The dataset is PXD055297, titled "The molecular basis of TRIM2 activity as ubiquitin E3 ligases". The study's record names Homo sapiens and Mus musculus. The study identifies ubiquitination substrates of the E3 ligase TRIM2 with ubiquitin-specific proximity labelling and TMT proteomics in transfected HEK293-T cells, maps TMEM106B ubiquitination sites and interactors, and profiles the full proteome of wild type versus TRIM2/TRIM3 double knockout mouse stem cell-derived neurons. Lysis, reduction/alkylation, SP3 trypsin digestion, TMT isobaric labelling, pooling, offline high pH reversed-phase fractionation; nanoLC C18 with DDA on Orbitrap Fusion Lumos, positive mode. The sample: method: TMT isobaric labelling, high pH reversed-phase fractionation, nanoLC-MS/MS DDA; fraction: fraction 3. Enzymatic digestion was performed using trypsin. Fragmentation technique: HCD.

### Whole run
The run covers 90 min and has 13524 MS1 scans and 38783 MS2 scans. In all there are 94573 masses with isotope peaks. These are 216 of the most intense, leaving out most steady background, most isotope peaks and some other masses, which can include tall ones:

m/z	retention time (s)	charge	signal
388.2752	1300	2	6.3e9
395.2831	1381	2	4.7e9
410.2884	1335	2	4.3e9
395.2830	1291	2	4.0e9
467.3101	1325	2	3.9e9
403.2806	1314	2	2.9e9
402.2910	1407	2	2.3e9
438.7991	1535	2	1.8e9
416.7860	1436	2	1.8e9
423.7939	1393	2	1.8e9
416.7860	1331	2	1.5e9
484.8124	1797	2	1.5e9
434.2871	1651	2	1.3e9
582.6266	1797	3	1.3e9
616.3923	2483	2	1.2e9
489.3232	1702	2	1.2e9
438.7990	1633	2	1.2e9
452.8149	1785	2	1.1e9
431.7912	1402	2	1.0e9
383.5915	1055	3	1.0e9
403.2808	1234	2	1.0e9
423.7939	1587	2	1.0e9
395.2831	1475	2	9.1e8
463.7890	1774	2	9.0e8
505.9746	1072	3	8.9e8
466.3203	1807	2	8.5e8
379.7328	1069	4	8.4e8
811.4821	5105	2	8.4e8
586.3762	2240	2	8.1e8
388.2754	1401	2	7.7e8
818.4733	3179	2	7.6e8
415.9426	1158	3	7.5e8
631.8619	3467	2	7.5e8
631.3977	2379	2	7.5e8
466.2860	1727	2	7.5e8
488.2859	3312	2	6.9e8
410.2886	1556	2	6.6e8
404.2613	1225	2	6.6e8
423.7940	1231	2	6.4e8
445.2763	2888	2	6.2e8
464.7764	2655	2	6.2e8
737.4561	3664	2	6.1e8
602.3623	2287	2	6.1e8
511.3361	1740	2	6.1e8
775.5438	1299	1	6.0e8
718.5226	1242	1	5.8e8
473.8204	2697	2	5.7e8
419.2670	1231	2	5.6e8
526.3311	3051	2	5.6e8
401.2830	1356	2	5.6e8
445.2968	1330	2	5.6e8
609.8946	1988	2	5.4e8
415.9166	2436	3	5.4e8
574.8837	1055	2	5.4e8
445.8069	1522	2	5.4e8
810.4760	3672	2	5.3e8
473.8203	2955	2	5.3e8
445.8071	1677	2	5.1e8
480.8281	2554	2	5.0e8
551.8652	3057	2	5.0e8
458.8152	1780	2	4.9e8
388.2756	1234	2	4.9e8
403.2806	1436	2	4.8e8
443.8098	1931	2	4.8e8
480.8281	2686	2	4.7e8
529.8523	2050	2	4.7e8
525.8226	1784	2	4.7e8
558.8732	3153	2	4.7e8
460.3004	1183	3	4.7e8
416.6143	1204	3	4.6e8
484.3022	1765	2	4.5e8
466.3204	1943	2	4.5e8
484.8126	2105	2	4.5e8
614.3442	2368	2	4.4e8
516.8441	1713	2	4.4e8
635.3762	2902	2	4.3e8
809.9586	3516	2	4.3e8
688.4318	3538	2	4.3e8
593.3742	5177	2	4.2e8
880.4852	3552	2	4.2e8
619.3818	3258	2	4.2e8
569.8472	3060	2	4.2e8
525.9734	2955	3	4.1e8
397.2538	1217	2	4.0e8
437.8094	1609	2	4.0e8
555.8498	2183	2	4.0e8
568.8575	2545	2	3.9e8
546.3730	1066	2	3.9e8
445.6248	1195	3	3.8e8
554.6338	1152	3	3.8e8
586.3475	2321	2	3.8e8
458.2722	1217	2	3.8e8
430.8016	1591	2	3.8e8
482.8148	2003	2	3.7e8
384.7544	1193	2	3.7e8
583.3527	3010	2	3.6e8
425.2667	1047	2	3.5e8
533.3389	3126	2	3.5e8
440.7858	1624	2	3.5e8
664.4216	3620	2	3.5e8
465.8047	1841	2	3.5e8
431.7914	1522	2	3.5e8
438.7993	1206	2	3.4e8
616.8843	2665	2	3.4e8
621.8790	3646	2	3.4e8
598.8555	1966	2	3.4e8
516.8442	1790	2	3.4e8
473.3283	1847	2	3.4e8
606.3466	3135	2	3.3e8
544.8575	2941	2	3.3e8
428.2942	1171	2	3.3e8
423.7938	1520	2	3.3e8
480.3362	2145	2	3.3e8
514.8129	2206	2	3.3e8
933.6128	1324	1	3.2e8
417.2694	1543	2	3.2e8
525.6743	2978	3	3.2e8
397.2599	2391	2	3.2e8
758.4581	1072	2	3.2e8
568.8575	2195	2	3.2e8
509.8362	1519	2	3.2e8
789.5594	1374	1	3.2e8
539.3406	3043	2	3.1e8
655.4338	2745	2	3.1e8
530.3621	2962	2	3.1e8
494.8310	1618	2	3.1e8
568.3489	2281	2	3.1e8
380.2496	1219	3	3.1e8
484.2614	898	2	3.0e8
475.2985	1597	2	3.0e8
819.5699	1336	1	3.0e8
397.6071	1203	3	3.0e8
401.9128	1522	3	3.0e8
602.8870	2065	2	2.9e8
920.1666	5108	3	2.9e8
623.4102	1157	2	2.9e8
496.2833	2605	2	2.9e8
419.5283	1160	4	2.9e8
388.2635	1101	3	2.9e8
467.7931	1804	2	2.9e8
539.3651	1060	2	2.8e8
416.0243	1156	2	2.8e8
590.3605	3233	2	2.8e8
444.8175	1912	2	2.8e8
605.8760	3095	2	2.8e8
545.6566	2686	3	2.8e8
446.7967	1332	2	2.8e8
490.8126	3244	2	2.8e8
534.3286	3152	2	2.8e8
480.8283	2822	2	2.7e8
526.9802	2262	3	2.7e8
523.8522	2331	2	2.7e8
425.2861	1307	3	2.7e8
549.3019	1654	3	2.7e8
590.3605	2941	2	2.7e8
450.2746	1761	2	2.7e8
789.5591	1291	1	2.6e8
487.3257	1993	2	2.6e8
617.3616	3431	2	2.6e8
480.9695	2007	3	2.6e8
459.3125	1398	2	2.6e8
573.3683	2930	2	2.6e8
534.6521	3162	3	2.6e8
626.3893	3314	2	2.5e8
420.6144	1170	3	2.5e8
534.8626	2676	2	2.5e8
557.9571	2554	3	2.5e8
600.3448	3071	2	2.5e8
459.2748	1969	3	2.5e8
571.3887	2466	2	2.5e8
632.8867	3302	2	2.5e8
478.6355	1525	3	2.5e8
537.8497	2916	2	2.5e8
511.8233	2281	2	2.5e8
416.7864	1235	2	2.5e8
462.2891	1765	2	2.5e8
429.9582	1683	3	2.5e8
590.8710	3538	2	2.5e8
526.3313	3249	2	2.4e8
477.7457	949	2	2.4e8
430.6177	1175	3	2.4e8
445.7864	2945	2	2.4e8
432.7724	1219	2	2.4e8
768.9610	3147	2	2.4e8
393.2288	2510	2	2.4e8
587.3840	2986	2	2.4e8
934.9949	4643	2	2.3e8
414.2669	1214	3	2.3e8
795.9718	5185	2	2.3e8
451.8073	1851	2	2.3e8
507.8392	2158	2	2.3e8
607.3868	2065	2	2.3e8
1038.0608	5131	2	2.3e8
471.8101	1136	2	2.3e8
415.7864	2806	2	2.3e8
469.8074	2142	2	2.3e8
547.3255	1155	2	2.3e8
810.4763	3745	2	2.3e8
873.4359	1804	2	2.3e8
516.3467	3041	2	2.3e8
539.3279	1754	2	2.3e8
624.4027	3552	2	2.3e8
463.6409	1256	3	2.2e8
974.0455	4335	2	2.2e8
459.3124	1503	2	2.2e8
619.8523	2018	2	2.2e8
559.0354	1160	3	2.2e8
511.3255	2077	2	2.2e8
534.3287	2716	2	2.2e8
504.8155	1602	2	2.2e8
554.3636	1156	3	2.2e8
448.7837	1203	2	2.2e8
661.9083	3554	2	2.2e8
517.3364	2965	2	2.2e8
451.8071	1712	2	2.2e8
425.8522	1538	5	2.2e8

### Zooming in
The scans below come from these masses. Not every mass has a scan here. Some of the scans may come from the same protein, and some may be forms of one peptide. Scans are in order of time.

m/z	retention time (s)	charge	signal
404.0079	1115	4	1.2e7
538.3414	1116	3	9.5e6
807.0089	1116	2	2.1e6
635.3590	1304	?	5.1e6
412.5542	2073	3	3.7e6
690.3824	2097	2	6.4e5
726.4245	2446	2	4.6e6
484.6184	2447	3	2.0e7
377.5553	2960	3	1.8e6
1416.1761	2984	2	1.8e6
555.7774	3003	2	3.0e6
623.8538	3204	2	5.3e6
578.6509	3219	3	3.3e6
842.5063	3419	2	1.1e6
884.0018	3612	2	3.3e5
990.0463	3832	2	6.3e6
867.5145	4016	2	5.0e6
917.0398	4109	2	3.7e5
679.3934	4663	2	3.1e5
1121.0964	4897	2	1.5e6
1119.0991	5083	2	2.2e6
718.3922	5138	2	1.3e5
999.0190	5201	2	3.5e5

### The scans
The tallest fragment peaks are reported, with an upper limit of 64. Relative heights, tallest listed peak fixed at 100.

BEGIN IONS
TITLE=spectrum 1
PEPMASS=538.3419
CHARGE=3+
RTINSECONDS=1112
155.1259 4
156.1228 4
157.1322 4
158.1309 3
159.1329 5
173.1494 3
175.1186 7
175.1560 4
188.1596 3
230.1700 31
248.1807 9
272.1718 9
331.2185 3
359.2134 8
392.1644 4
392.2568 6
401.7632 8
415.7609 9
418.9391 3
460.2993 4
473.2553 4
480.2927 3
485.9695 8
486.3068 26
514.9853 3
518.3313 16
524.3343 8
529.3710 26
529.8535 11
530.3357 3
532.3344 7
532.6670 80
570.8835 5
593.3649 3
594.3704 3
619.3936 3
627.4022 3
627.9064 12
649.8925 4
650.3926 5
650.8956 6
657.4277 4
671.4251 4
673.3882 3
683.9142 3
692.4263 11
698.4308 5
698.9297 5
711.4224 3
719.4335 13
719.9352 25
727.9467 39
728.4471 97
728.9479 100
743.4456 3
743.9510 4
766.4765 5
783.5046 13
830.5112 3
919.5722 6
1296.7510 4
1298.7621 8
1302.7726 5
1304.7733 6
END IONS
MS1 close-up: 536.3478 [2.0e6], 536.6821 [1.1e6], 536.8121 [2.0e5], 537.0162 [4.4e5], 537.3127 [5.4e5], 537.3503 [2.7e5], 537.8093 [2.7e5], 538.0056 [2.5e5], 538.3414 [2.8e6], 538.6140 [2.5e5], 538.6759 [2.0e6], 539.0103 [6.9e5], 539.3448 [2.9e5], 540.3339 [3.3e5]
Ions assigned:
175.1186 → y1+ +R
272.1718 → y2+ +P
783.5046 → y5+ +PGK[+229.1629]
392.2568 → y5++
570.8835 → y6++ +K[+229.1629]
627.9064 → y7++ +N
418.9391 → y7+++
359.2134 → b1+ +[+229.1629]-E
473.2553 → b2+ +N
830.5112 → b3+ +K[+229.1629]
415.7609 → b3++
671.4251 → b6++ +PGK[+229.1629]
766.4765 → y5-NH3+
619.3936 → y7-NH3++
331.2185 → a1+
532.3344 → p-H2O+++
532.6670 → p-NH3+++
230.1700 → whole tag
Best candidate: [+229.1629]-ENK[+229.1629]PGK[+229.1629]PR
Conf.: 0.98

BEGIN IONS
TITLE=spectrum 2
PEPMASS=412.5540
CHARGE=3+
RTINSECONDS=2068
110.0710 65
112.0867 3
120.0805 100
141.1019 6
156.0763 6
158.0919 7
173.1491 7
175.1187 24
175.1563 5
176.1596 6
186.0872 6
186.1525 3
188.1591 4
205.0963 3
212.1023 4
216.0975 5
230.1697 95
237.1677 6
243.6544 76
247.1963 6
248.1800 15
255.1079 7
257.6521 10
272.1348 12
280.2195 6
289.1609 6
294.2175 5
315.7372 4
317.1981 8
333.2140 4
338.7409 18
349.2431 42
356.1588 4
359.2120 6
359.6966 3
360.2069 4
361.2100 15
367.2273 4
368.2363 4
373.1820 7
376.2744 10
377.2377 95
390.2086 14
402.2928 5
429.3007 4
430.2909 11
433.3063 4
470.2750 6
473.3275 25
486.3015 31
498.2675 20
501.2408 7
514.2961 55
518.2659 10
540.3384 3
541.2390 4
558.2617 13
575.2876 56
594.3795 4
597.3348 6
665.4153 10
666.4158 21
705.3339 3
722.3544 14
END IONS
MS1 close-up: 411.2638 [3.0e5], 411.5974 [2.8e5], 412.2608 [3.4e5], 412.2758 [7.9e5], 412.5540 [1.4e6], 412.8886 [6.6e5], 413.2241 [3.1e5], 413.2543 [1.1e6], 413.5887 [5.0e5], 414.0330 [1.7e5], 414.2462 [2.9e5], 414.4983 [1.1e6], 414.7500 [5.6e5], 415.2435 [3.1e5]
Ions assigned:
175.1187 → y1+ +R
289.1609 → y2+ +N
390.2086 → y3+ +T
518.2659 → y4+ +Q
575.2876 → y5+ +G
722.3544 → y6+ +F
377.2377 → b1+ +[+229.1629]-F
514.2961 → b2+ +H
257.6521 → b2++
359.6966 → b4++ +FG
158.0919 → y1-NH3+
272.1348 → y2-NH3+
373.1820 → y3-NH3+
501.2408 → y4-NH3+
558.2617 → y5-NH3+
705.3339 → y6-NH3+
349.2431 → a1+
486.3015 → a2+
186.0872 → internal GQ
205.0963 → internal FG
216.0975 → internal TN
110.0710 → imm H
112.0867 → imm R-NH3
120.0805 → imm F
230.1697 → whole tag
Best candidate: [+229.1629]-FHFGQTNR
Conf.: 0.99

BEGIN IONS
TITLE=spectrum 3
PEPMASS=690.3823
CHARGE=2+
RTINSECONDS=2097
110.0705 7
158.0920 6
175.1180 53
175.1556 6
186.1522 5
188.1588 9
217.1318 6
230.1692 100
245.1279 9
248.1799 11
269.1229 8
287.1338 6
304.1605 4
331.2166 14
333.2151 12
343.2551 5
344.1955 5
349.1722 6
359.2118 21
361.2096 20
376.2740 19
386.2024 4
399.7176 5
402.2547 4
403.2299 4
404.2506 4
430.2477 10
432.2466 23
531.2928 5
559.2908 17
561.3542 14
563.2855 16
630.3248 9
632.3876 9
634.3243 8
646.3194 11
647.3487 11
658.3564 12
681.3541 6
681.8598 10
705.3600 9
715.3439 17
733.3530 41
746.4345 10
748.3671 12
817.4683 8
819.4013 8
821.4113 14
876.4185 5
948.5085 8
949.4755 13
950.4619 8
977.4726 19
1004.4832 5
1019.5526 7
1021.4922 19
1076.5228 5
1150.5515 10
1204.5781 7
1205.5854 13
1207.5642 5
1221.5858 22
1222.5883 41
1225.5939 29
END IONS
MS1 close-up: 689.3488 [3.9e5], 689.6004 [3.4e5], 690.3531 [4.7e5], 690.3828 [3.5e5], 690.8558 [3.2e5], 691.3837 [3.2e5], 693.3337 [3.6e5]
Ions assigned:
376.2740 → y1+ +K[+229.1629]
561.3542 → y3+ +GQ
632.3876 → y4+ +A
746.4345 → y5+ +N
817.4683 → y6+ +A
948.5085 → y7+ +M
1019.5526 → y8+ +A
361.2096 → b1+ +[+229.1629]-M
432.2466 → b2+ +A
563.2855 → b3+ +M
634.3243 → b4+ +A
748.3671 → b5+ +N
819.4013 → b6+ +A
876.4185 → b7+ +G
1004.4832 → b8+ +Q
333.2151 → a1+
404.2506 → a2+
681.8598 → p-NH3++
230.1692 → whole tag
Best candidate: [+229.1629]-MAMANAGQK[+229.1629]
Conf.: 0.99

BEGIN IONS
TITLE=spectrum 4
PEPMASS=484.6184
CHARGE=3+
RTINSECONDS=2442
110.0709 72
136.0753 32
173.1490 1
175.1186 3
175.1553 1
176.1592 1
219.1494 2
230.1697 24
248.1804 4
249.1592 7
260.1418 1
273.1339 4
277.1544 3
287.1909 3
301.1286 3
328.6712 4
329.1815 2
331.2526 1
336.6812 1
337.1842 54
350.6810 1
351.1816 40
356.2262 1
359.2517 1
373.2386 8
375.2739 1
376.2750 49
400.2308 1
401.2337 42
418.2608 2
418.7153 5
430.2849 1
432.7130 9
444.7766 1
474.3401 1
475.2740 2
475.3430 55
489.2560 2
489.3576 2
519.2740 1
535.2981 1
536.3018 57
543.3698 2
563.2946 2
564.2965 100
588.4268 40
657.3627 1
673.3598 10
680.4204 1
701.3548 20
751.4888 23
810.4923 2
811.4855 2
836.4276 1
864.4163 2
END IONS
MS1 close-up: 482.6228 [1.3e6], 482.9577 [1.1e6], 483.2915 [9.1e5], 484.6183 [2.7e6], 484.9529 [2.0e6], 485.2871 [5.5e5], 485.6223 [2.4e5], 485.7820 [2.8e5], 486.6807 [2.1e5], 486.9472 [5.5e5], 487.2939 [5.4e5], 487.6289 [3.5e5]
Ions assigned:
376.2750 → y1+ +K[+229.1629]
475.3430 → y2+ +V
588.4268 → y3+ +L
751.4888 → y4+ +Y
444.7766 → y5++ +H
287.1909 → b1+ +[+229.1629]-G
401.2337 → b2+ +N
564.2965 → b3+ +Y
701.3548 → b4+ +H
351.1816 → b4++
864.4163 → b5+ +Y
432.7130 → b5++
489.2560 → b6++ +L
359.2517 → y1-NH3+
373.2386 → a2+
536.3018 → a3+
673.3598 → a4+
836.4276 → a5+
249.1592 → internal YL-CO
273.1339 → internal YH-CO
277.1544 → internal YL
301.1286 → internal YH
110.0709 → imm H
136.0753 → imm Y
230.1697 → whole tag
Best candidate: [+229.1629]-GNYHYLVK[+229.1629]
Conf.: 0.99

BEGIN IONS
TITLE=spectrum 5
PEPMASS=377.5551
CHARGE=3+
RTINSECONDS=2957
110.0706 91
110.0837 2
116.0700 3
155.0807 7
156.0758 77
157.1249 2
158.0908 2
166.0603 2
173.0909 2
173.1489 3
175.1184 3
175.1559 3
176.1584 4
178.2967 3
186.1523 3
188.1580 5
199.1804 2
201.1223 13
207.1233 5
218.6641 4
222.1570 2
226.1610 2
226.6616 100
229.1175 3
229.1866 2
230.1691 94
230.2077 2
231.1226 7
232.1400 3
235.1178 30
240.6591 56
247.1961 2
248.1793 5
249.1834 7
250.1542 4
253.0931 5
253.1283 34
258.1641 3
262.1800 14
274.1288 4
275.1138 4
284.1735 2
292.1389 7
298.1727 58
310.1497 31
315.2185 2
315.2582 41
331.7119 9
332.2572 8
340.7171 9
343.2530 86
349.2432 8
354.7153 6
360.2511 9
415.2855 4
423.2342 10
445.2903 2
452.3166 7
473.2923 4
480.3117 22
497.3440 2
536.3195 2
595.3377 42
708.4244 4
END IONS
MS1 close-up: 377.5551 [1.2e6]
Ions assigned:
156.0758 → y1+ +H
253.1283 → y2+ +P
310.1497 → y3+ +G
423.2342 → y4+ +L
536.3195 → y5+ +L
343.2530 → b1+ +[+229.1629]-L
480.3117 → b2+ +H
240.6591 → b2++
595.3377 → b3+ +D
298.1727 → b3++
708.4244 → b4+ +L
354.7153 → b4++
235.1178 → y2-H2O+
292.1389 → y3-H2O+
315.2582 → a1+
452.3166 → a2+
155.0807 → internal GP
201.1223 → internal DL-CO
229.1175 → internal DL
253.0931 → internal HD
110.0706 → imm H
230.1691 → whole tag
Best candidate: [+229.1629]-LHDLLGPH
Conf.: 0.99

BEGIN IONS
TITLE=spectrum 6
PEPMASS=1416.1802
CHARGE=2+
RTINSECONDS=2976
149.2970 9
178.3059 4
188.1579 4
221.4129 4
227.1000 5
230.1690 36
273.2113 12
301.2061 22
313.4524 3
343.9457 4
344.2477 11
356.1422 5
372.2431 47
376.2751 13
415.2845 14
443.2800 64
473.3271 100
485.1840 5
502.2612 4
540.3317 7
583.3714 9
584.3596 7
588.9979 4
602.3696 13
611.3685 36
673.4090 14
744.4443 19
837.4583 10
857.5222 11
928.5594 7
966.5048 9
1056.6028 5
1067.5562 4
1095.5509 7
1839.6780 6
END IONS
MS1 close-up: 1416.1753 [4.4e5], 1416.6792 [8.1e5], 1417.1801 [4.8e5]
Ions assigned:
376.2751 → y1+ +K[+229.1629]
473.3271 → y2+ +P
602.3696 → y3+ +E
673.4090 → y4+ +A
744.4443 → y5+ +A
857.5222 → y6+ +L
928.5594 → y7+ +A
301.2061 → b1+ +[+229.1629]-A
372.2431 → b2+ +A
443.2800 → b3+ +A
540.3317 → b4+ +P
611.3685 → b5+ +A
837.4583 → b7+ +PE
966.5048 → b8+ +E
1095.5509 → b9+ +E
584.3596 → y3-H2O+
273.2113 → a1+
344.2477 → a2+
415.2845 → a3+
583.3714 → a5+
1067.5562 → a9+
227.1000 → internal PE
356.1422 → internal PEE
485.1840 → internal PEEE
230.1690 → whole tag
Best candidate: [+229.1629]-AAAPAPEEEM[+15.9949]DEC[+57.0215]EQALAAEPK[+229.1629]
Conf.: 0.99

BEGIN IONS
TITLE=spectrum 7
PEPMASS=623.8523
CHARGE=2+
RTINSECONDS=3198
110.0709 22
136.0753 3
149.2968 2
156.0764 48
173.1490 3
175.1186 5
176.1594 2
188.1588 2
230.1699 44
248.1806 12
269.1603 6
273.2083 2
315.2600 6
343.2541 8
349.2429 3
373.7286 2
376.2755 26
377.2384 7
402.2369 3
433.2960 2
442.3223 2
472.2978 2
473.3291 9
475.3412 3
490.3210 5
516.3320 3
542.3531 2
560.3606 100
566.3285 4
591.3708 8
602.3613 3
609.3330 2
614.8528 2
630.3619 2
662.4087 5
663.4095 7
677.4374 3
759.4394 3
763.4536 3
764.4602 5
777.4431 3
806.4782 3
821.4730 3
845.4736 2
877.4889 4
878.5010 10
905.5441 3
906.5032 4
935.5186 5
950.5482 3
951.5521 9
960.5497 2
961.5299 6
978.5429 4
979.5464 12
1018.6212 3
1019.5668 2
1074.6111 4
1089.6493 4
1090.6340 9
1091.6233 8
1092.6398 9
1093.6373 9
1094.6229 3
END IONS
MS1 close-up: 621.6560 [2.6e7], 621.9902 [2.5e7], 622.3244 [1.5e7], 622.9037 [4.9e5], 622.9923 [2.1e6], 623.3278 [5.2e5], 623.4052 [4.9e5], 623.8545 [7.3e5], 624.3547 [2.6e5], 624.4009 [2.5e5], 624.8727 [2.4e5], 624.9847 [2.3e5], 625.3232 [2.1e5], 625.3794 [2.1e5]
Ions assigned:
156.0764 → y1+ +H
269.1603 → y2+ +L
377.2384 → b1+ +[+229.1629]-F
490.3210 → b2+ +I
591.3708 → b3+ +T
662.4087 → b4+ +A
763.4536 → b5+ +T
877.4889 → b7+ +GG
978.5429 → b8+ +T
1091.6233 → b9+ +L
349.2429 → a1+
950.5482 → a8+
614.8528 → p-H2O++
110.0709 → imm H
230.1699 → whole tag
Best candidate: [+229.1629]-FITATGGTLH
Conf.: 0.99

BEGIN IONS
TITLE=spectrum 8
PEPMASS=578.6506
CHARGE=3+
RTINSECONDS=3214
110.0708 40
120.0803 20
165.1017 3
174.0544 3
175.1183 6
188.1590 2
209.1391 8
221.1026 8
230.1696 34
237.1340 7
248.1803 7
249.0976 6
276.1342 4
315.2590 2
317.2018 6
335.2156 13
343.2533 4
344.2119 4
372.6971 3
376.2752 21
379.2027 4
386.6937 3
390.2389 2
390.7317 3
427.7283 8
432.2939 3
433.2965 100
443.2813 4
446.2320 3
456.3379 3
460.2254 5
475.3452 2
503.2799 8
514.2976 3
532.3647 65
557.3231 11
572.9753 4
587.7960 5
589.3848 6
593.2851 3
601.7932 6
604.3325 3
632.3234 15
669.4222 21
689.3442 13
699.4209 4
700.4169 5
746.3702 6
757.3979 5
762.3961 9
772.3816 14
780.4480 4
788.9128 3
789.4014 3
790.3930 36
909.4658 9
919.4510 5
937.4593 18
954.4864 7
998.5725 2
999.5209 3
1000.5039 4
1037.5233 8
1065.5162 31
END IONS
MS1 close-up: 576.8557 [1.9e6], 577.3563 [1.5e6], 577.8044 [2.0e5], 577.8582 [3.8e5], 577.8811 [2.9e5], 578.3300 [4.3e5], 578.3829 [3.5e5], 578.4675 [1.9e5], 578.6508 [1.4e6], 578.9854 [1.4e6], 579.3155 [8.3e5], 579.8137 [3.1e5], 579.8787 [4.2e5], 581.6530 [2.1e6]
Ions assigned:
376.2752 → y1+ +K[+229.1629]
433.2965 → y2+ +G
532.3647 → y3+ +V
669.4222 → y4+ +H
335.2156 → y4++
317.2018 → b1+ +[+229.1629]-S
503.2799 → b2+ +W
632.3234 → b3+ +E
689.3442 → b4+ +G
790.3930 → b5+ +T
937.4593 → b6+ +F
1065.5162 → b7+ +Q
601.7932 → b8++ +H
780.4480 → y5-NH3+
390.7317 → y5-NH3++
514.2976 → y7-H2O++
772.3816 → b5-H2O+
919.4510 → b6-H2O+
593.2851 → b8-NH3++
604.3325 → a3+
762.3961 → a5+
909.4658 → a6+
1037.5233 → a7+
572.9753 → p-NH3+++
209.1391 → internal HV-CO
237.1340 → internal HV
276.1342 → internal FQ
110.0708 → imm H
120.0803 → imm F
230.1696 → whole tag
Best candidate: [+229.1629]-SWEGTFQHVGK[+229.1629]
Conf.: 0.99

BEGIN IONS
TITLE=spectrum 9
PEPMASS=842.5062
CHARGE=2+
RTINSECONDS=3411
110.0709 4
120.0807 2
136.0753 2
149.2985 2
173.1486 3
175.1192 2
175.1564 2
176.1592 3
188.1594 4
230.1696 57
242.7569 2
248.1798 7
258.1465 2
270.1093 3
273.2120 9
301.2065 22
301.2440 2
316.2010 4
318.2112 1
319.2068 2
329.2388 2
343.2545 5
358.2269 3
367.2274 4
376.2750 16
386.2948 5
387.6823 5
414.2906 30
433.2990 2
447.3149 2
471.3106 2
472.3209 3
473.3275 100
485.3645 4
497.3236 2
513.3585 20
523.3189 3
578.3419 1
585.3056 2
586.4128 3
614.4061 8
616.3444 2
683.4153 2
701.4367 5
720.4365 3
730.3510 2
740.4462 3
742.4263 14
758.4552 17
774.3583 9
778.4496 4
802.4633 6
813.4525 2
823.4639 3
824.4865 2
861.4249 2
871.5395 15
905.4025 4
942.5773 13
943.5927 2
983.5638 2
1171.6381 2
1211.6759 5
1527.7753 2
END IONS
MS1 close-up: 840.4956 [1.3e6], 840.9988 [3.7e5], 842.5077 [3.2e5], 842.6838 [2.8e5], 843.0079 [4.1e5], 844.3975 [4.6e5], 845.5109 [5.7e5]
Ions assigned:
376.2750 → y1+ +K[+229.1629]
473.3275 → y2+ +P
742.4263 → y5+ +PGD
813.4525 → y6+ +A
983.5638 → y8+ +GL
1171.6381 → y10+ +TS
301.2065 → b1+ +[+229.1629]-A
414.2906 → b2+ +L
513.3585 → b3+ +V
614.4061 → b4+ +T
701.4367 → b5+ +S
758.4552 → b6+ +G
871.5395 → b7+ +L
942.5773 → b8+ +A
1211.6759 → b11+ +PGD
683.4153 → b5-H2O+
740.4462 → b6-H2O+
273.2120 → a1+
386.2948 → a2+
485.3645 → a3+
586.4128 → a4+
270.1093 → internal PGD
230.1696 → whole tag
Best candidate: [+229.1629]-ALVTSGLAPGDPK[+229.1629]
Conf.: 0.99

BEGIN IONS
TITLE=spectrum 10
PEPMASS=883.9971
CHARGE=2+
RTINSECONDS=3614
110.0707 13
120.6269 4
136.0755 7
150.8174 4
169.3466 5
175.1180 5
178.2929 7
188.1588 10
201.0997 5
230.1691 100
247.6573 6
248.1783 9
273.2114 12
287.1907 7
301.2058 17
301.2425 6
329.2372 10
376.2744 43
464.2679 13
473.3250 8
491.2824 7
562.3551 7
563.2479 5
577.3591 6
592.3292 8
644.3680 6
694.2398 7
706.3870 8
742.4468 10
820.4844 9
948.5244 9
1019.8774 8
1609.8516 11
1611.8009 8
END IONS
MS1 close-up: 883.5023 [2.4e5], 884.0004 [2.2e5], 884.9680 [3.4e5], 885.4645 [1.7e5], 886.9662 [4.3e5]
Ions assigned: none made
Best candidate: no reliable match

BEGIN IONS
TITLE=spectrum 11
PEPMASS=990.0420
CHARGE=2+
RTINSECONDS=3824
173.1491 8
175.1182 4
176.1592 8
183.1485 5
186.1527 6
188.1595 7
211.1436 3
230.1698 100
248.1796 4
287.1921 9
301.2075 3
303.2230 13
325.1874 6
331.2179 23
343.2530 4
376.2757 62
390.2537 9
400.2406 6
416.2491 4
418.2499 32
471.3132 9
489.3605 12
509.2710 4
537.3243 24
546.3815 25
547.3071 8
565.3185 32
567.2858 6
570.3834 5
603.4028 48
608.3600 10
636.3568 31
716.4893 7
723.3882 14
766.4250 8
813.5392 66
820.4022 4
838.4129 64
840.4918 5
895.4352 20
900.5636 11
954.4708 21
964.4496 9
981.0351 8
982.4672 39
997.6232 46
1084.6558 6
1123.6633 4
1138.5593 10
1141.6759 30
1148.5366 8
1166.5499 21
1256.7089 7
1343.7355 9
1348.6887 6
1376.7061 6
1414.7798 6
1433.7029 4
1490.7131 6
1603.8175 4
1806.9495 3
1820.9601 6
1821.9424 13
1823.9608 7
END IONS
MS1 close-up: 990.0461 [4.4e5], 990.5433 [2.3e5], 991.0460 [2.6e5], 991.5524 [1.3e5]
Ions assigned:
376.2757 → y1+ +K[+229.1629]
489.3605 → y2+ +I
546.3815 → y3+ +G
603.4028 → y4+ +G
716.4893 → y5+ +L
813.5392 → y6+ +P
900.5636 → y7+ +S
997.6232 → y8+ +P
1084.6558 → y9+ +S
1141.6759 → y10+ +G
1256.7089 → y11+ +D
1343.7355 → y12+ +S
1414.7798 → y13+ +A
331.2179 → b1+ +[+229.1629]-T
418.2499 → b2+ +S
565.3185 → b3+ +F
636.3568 → b4+ +A
723.3882 → b5+ +S
838.4129 → b6+ +D
895.4352 → b7+ +G
982.4672 → b8+ +S
1166.5499 → b10+ +PS
1433.7029 → b13+ +PLG
1603.8175 → b15+ +GI
1123.6633 → y10-H2O+
400.2406 → b2-H2O+
547.3071 → b3-H2O+
820.4022 → b6-H2O+
964.4496 → b8-H2O+
1148.5366 → b10-H2O+
303.2230 → a1+
390.2537 → a2+
537.3243 → a3+
608.3600 → a4+
954.4708 → a8+
1138.5593 → a10+
981.0351 → p-H2O++
183.1485 → internal PL-CO
211.1436 → internal PL
325.1874 → internal PLGG
509.2710 → internal PSPLGG
230.1698 → whole tag
Best candidate: [+229.1629]-TSFASDGSPSPLGGIK[+229.1629]
Conf.: 0.99

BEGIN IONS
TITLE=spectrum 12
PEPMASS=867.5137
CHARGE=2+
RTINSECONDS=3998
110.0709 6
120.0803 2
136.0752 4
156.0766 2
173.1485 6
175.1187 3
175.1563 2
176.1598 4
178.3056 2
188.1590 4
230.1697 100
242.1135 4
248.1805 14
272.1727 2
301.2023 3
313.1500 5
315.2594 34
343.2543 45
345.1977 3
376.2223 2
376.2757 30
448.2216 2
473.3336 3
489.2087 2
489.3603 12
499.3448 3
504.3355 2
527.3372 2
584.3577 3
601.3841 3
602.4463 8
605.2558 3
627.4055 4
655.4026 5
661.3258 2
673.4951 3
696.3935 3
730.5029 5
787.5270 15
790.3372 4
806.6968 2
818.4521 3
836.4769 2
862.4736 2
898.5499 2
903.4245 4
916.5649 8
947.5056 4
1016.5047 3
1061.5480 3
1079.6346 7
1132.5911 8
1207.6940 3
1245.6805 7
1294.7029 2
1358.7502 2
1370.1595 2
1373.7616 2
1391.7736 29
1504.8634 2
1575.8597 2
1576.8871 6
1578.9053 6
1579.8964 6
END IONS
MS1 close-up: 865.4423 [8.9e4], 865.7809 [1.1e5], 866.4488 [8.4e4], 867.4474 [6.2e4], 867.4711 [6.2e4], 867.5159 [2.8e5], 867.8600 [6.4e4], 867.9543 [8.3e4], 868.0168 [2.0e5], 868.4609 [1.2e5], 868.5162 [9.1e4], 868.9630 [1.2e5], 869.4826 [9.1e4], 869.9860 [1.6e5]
Ions assigned:
376.2757 → y1+ +K[+229.1629]
489.3603 → y2+ +I
602.4463 → y3+ +L
730.5029 → y5+ +GA
787.5270 → y6+ +G
916.5649 → y7+ +E
1079.6346 → y8+ +Y
1207.6940 → y10+ +GA
1294.7029 → y11+ +S
1391.7736 → y12+ +P
696.3935 → y12++
343.2543 → b1+ +[+229.1629]-L
527.3372 → b3+ +PS
584.3577 → b4+ +G
655.4026 → b5+ +A
818.4521 → b6+ +Y
947.5056 → b7+ +E
1061.5480 → b9+ +GG
1132.5911 → b10+ +A
1245.6805 → b11+ +L
1358.7502 → b12+ +I
898.5499 → y7-H2O+
1373.7616 → y12-H2O+
315.2594 → a1+
499.3448 → a3+
627.4055 → a5+
242.1135 → internal PSG
313.1500 → internal PSGA
605.2558 → internal PSGAYE
136.0752 → imm Y
230.1697 → whole tag
Best candidate: [+229.1629]-LPSGAYEGGALIK[+229.1629]
Conf.: 0.99

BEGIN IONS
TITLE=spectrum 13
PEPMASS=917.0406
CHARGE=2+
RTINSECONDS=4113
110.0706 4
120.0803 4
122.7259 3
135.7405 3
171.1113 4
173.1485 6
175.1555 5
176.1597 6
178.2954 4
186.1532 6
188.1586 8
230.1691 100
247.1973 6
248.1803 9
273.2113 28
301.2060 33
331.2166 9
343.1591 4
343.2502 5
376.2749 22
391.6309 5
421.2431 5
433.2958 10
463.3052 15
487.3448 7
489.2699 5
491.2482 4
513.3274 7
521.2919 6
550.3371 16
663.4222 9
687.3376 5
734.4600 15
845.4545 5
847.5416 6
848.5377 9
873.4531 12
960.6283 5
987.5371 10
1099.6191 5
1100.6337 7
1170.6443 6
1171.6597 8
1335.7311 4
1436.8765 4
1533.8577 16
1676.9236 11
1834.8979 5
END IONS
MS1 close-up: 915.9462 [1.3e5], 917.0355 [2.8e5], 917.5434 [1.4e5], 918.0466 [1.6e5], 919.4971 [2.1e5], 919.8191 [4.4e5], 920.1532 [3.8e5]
Ions assigned:
376.2749 → y1+ +K[+229.1629]
463.3052 → y2+ +S
550.3371 → y3+ +S
663.4222 → y4+ +L
734.4600 → y5+ +A
847.5416 → y6+ +L
960.6283 → y7+ +L
301.2060 → b1+ +[+229.1629]-A
873.4531 → b7+
1099.6191 → b9+ +LL
1170.6443 → b10+ +A
273.2113 → a1+
845.4545 → a7+
343.1591 → internal PTGS
230.1691 → whole tag
Best candidate: [+229.1629]-APTGSTELLALSSK[+229.1629]
Conf.: 0.99

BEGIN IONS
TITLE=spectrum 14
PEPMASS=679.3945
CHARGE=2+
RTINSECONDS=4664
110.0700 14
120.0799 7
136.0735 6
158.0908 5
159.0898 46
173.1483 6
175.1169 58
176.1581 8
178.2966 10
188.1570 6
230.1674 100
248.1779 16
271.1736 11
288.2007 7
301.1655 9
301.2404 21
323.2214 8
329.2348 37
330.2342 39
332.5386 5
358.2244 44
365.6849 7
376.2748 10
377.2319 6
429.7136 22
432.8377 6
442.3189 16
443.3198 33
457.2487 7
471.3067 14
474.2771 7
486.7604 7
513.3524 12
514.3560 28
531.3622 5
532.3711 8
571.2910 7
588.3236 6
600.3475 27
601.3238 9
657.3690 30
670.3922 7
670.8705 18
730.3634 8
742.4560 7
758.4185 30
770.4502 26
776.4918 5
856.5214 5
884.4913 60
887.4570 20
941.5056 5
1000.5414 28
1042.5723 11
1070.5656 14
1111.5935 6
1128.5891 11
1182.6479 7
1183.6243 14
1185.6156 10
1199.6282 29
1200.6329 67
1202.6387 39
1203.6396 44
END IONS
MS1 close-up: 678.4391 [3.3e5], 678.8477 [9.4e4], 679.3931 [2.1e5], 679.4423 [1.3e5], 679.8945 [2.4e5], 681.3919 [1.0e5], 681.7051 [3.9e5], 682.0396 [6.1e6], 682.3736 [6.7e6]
Ions assigned:
175.1169 → y1+ +R
288.2007 → y2+ +L
474.2771 → y3+ +W
588.3236 → y4+ +N
758.4185 → y6+ +GL
887.4570 → y7+ +E
1000.5414 → y8+ +L
358.2244 → b1+ +[+229.1629]-Q
471.3067 → b2+ +L
600.3475 → b3+ +E
657.3690 → b4+ +G
770.4502 → b5+ +L
884.4913 → b6+ +N
1070.5656 → b7+ +W
158.0908 → y1-NH3+
271.1736 → y2-NH3+
457.2487 → y3-NH3+
571.2910 → y4-NH3+
330.2342 → a1+
742.4560 → a5+
1042.5723 → a7+
670.8705 → p-NH3++
159.0898 → imm W
230.1674 → whole tag
Best candidate: [+229.1629]-QLEGLNWLR
Conf.: 0.99

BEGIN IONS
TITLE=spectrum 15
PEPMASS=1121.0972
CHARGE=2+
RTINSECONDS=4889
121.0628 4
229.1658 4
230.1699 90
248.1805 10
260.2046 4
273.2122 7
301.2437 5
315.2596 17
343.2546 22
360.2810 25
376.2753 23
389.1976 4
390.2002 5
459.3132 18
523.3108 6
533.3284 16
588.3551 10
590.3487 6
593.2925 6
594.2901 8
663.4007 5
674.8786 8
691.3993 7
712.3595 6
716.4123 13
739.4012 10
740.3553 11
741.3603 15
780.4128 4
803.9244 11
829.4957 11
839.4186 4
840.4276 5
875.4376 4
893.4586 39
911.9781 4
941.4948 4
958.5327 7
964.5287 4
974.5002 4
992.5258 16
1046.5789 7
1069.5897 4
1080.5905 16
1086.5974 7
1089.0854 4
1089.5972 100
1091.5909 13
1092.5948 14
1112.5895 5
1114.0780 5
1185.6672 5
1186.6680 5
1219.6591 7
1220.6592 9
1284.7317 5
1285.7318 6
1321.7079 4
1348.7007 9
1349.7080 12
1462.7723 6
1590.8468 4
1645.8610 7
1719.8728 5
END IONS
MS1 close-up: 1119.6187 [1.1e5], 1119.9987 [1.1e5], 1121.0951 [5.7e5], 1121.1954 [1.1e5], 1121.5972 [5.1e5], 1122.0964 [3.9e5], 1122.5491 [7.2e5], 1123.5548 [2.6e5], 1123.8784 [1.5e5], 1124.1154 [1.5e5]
Ions assigned:
376.2753 → y1+ +K[+229.1629]
523.3108 → y2+ +M[+15.9949]
780.4128 → y4+ +QE
674.8786 → y9++
343.2546 → b1+ +[+229.1629]-L
533.3284 → b2+ +W[+3.9949]
590.3487 → b3+ +G
691.3993 → b4+ +T
893.4586 → b6+ +SD
992.5258 → b7+ +V
1091.5909 → b8+ +V
1219.6591 → b9+ +Q
1348.7007 → b10+ +E
459.3132 → y2-CH4SO+
588.3551 → y3-CH4SO+
716.4123 → y4-CH4SO+
829.4957 → y5-CH4SO+
1086.5974 → y7-CH4SO+
1185.6672 → y8-CH4SO+
1284.7317 → y9-CH4SO+
875.4376 → b6-H2O+
315.2596 → a1+
663.4007 → a4+
964.5287 → a7+
1112.5895 → p-NH3++
230.1699 → whole tag
1092.5948 → b8+ M+1
1186.6680 → y8-CH4SO+ M+1
1220.6592 → b9+ M+1
1285.7318 → y9-CH4SO+ M+1
1349.7080 → b10+ M+1
Best candidate: [+229.1629]-LW[+3.9949]GTSDVVQEIQEM[+15.9949]K[+229.1629]
Conf.: 0.90

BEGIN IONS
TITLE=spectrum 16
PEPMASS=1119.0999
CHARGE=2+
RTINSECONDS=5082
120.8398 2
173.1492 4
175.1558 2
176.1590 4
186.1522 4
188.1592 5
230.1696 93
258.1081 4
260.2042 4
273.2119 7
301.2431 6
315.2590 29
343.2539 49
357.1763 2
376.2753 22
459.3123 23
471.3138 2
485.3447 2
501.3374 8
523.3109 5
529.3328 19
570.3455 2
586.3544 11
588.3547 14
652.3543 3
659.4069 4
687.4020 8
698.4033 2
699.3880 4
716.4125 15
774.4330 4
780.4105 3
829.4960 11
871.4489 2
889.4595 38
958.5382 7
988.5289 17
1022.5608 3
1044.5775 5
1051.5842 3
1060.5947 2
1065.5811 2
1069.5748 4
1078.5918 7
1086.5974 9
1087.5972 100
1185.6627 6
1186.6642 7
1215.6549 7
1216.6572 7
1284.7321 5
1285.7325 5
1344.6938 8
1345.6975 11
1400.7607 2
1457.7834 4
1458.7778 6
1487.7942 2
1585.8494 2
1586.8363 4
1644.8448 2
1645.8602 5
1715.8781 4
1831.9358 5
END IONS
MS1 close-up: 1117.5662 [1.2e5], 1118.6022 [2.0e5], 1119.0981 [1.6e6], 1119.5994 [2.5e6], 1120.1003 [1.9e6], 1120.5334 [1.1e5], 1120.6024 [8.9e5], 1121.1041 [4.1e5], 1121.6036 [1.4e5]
Against scan 15, this peptide measures about 3.99 Da lighter. Shared peaks include scan 15's b1+, y1+, y2+ and y4+. Moved by the same mass: scan 15's b2+ to 529.3328, b3+ to 586.3544, b4+ to 687.4020, b6+ to 889.4595, b7+ to 988.5289.
Ions assigned:
376.2753 → y1+ +K[+229.1629]
523.3109 → y2+ +M[+15.9949]
652.3543 → y3+ +E
780.4105 → y4+ +Q
343.2539 → b1+ +[+229.1629]-L
529.3328 → b2+ +W
586.3544 → b3+ +G
687.4020 → b4+ +T
774.4330 → b5+ +S
889.4595 → b6+ +D
988.5289 → b7+ +V
1087.5972 → b8+ +V
1215.6549 → b9+ +Q
1344.6938 → b10+ +E
1457.7834 → b11+ +I
1585.8494 → b12+ +Q
459.3123 → y2-CH4SO+
588.3547 → y3-CH4SO+
716.4125 → y4-CH4SO+
829.4960 → y5-CH4SO+
958.5382 → y6-CH4SO+
1086.5974 → y7-CH4SO+
1185.6627 → y8-CH4SO+
1284.7321 → y9-CH4SO+
871.4489 → b6-H2O+
315.2590 → a1+
501.3374 → a2+
659.4069 → a4+
258.1081 → internal QE
357.1763 → internal VQE
230.1696 → whole tag
1186.6642 → y8-CH4SO+ M+1
1216.6572 → b9+ M+1
1285.7325 → y9-CH4SO+ M+1
1345.6975 → b10+ M+1
1458.7778 → b11+ M+1
Best candidate: [+229.1629]-LWGTSDVVQEIQEM[+15.9949]K[+229.1629]
Conf.: 0.99

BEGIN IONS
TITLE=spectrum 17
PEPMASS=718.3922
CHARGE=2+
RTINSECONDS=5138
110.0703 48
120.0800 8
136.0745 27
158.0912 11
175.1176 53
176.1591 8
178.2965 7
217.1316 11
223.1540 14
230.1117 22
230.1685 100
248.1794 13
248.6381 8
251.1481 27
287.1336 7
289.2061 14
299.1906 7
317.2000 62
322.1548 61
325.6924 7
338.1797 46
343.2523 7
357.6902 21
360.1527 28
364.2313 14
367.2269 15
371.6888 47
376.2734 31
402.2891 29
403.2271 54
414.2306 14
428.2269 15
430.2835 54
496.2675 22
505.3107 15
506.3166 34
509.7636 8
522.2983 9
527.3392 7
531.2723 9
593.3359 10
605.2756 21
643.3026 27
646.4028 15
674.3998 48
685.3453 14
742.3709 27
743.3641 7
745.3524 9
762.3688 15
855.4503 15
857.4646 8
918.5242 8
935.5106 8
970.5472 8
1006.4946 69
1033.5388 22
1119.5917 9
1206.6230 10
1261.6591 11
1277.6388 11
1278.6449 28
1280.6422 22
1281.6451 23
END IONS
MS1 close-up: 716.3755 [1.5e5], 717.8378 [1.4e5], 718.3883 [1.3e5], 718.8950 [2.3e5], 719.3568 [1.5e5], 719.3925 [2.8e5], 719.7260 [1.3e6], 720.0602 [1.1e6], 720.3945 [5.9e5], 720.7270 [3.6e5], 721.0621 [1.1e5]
Ions assigned:
175.1176 → y1+ +R
403.2271 → y3+ +VE
762.3688 → y6+ +PFD
1006.4946 → y8+ +PF
317.2000 → b1+ +[+229.1629]-S
430.2835 → b2+ +L
527.3392 → b3+ +P
674.3998 → b4+ +F
918.5242 → b6+ +PF
1033.5388 → b7+ +D
1261.6591 → b9+ +VE
158.0912 → y1-NH3+
287.1336 → y2-NH3+
745.3524 → y6-NH3+
289.2061 → a1+
402.2891 → a2+
360.1527 → internal PFD
120.0800 → imm F
230.1685 → whole tag
Best candidate: [+229.1629]-SLPFPFDVER
Conf.: 0.99

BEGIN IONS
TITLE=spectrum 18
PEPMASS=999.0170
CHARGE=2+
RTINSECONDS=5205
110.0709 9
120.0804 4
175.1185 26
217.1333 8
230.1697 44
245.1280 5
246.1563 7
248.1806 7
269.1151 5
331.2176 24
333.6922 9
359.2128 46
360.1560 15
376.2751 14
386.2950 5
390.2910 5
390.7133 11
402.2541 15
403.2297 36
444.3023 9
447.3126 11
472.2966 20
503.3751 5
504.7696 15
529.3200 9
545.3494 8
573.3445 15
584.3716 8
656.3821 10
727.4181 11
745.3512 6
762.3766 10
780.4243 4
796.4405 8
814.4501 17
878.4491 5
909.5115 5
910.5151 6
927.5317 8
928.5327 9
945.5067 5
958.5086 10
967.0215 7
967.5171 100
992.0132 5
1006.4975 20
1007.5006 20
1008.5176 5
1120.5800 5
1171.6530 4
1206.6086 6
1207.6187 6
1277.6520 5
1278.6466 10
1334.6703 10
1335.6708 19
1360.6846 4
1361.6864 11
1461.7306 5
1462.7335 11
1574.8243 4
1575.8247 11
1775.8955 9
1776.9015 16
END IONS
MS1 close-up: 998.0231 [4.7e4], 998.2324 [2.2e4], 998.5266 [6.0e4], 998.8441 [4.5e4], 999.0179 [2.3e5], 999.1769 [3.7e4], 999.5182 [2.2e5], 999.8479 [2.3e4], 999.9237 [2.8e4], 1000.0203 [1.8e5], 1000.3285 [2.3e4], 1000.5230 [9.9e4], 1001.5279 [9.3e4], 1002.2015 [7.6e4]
Against scan 17, the neutral mass is about 561.25 Da heavier. The peaks in common include scan 17's y1+, y3+, y6+ and y8+. Moved by the same mass: that scan's b1+ to 878.4491 (b6+ here).
Ions assigned:
175.1185 → y1+ +R
403.2297 → y3+ +VE
762.3766 → y6+ +PFD
1006.4975 → y8+ +PF
1206.6086 → y10+ +SL
1277.6520 → y11+ +A
359.2128 → b1+ +[+229.1629]-E
472.2966 → b2+ +L
573.3445 → b3+ +T
878.4491 → b6+ +M[+15.9949]AS
745.3512 → y6-NH3+
1360.6846 → y12-CH4SO+
1461.7306 → y13-CH4SO+
1574.8243 → y14-CH4SO+
656.3821 → b4-CH4SO+
727.4181 → b5-CH4SO+
814.4501 → b6-CH4SO+
927.5317 → b7-CH4SO+
1171.6530 → b9-CH4SO+
331.2176 → a1+
444.3023 → a2+
545.3494 → a3+
967.0215 → p-CH4SO++
360.1560 → internal PFD
120.0804 → imm F
230.1697 → whole tag
928.5327 → b7-CH4SO+ M+1
1007.5006 → y8+ M+1
1207.6187 → y10+ M+1
Best candidate: [+229.1629]-ELTM[+15.9949]ASLPFPFDVER
Conf.: 0.99

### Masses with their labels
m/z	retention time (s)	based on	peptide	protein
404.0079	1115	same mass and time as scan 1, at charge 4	[+229.1629]-ENK[+229.1629]PGK[+229.1629]PR	CHD3
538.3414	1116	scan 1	[+229.1629]-ENK[+229.1629]PGK[+229.1629]PR	CHD3
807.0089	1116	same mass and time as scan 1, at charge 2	[+229.1629]-ENK[+229.1629]PGK[+229.1629]PR	CHD3
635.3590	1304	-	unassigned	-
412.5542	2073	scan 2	[+229.1629]-FHFGQTNR	Eef1g
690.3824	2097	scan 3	[+229.1629]-MAMANAGQK[+229.1629]	Faap100
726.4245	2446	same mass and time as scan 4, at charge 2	[+229.1629]-GNYHYLVK[+229.1629]	CHD3
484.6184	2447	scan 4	[+229.1629]-GNYHYLVK[+229.1629]	CHD3
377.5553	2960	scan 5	[+229.1629]-LHDLLGPH	CHD3 (or a close relative)
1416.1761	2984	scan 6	[+229.1629]-AAAPAPEEEM[+15.9949]DEC[+57.0215]EQALAAEPK[+229.1629]	Eef1g
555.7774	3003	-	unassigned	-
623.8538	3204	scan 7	[+229.1629]-FITATGGTLH	CHD3
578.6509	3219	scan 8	[+229.1629]-SWEGTFQHVGK[+229.1629]	Eef1g
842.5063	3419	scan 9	[+229.1629]-ALVTSGLAPGDPK[+229.1629]	Faap100
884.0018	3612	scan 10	unassigned	-
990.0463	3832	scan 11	[+229.1629]-TSFASDGSPSPLGGIK[+229.1629]	Xrn2
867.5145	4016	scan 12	[+229.1629]-LPSGAYEGGALIK[+229.1629]	CHD3
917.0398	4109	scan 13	[+229.1629]-APTGSTELLALSSK[+229.1629]	Faap100
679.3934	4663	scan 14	[+229.1629]-QLEGLNWLR	CHD3 (or a close relative)
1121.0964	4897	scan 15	[+229.1629]-LW[+3.9949]GTSDVVQEIQEM[+15.9949]K[+229.1629]	Slc2a3
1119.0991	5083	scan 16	[+229.1629]-LWGTSDVVQEIQEM[+15.9949]K[+229.1629]	Slc2a3
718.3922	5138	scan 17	[+229.1629]-SLPFPFDVER	Xrn2
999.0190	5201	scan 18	[+229.1629]-ELTM[+15.9949]ASLPFPFDVER	Xrn2

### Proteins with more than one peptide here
- Scans 1, 4, 5, 7, 12 and 14: 6 peptides of Chromodomain-helicase-DNA-binding protein 3 (CHD3, Q12873, Homo sapiens). These scans cover residues 59-66, 645-652, 728-737, 740-748, 956-963 and 1045-1057 of its 2000 residues. 2 of the peptides could also come from a close relative.
- Scans 2, 6 and 8: 3 peptides of Elongation factor 1-gamma (Eef1g, Q9D8N0). These scans cover residues 38-45, 254-275 and 418-428 of its 437 residues.
- Scans 3, 9 and 13: 3 peptides of Fanconi anemia core complex-associated protein 100 (Faap100, A2ACJ2). These scans cover residues 255-267, 411-424 and 444-452 of its 879 residues.
- Scans 11, 17 and 18: 3 peptides of 5'-3' exoribonuclease 2 (Xrn2, Q9DBR1). These scans cover residues 316-330 and 478-493 of its 951 residues.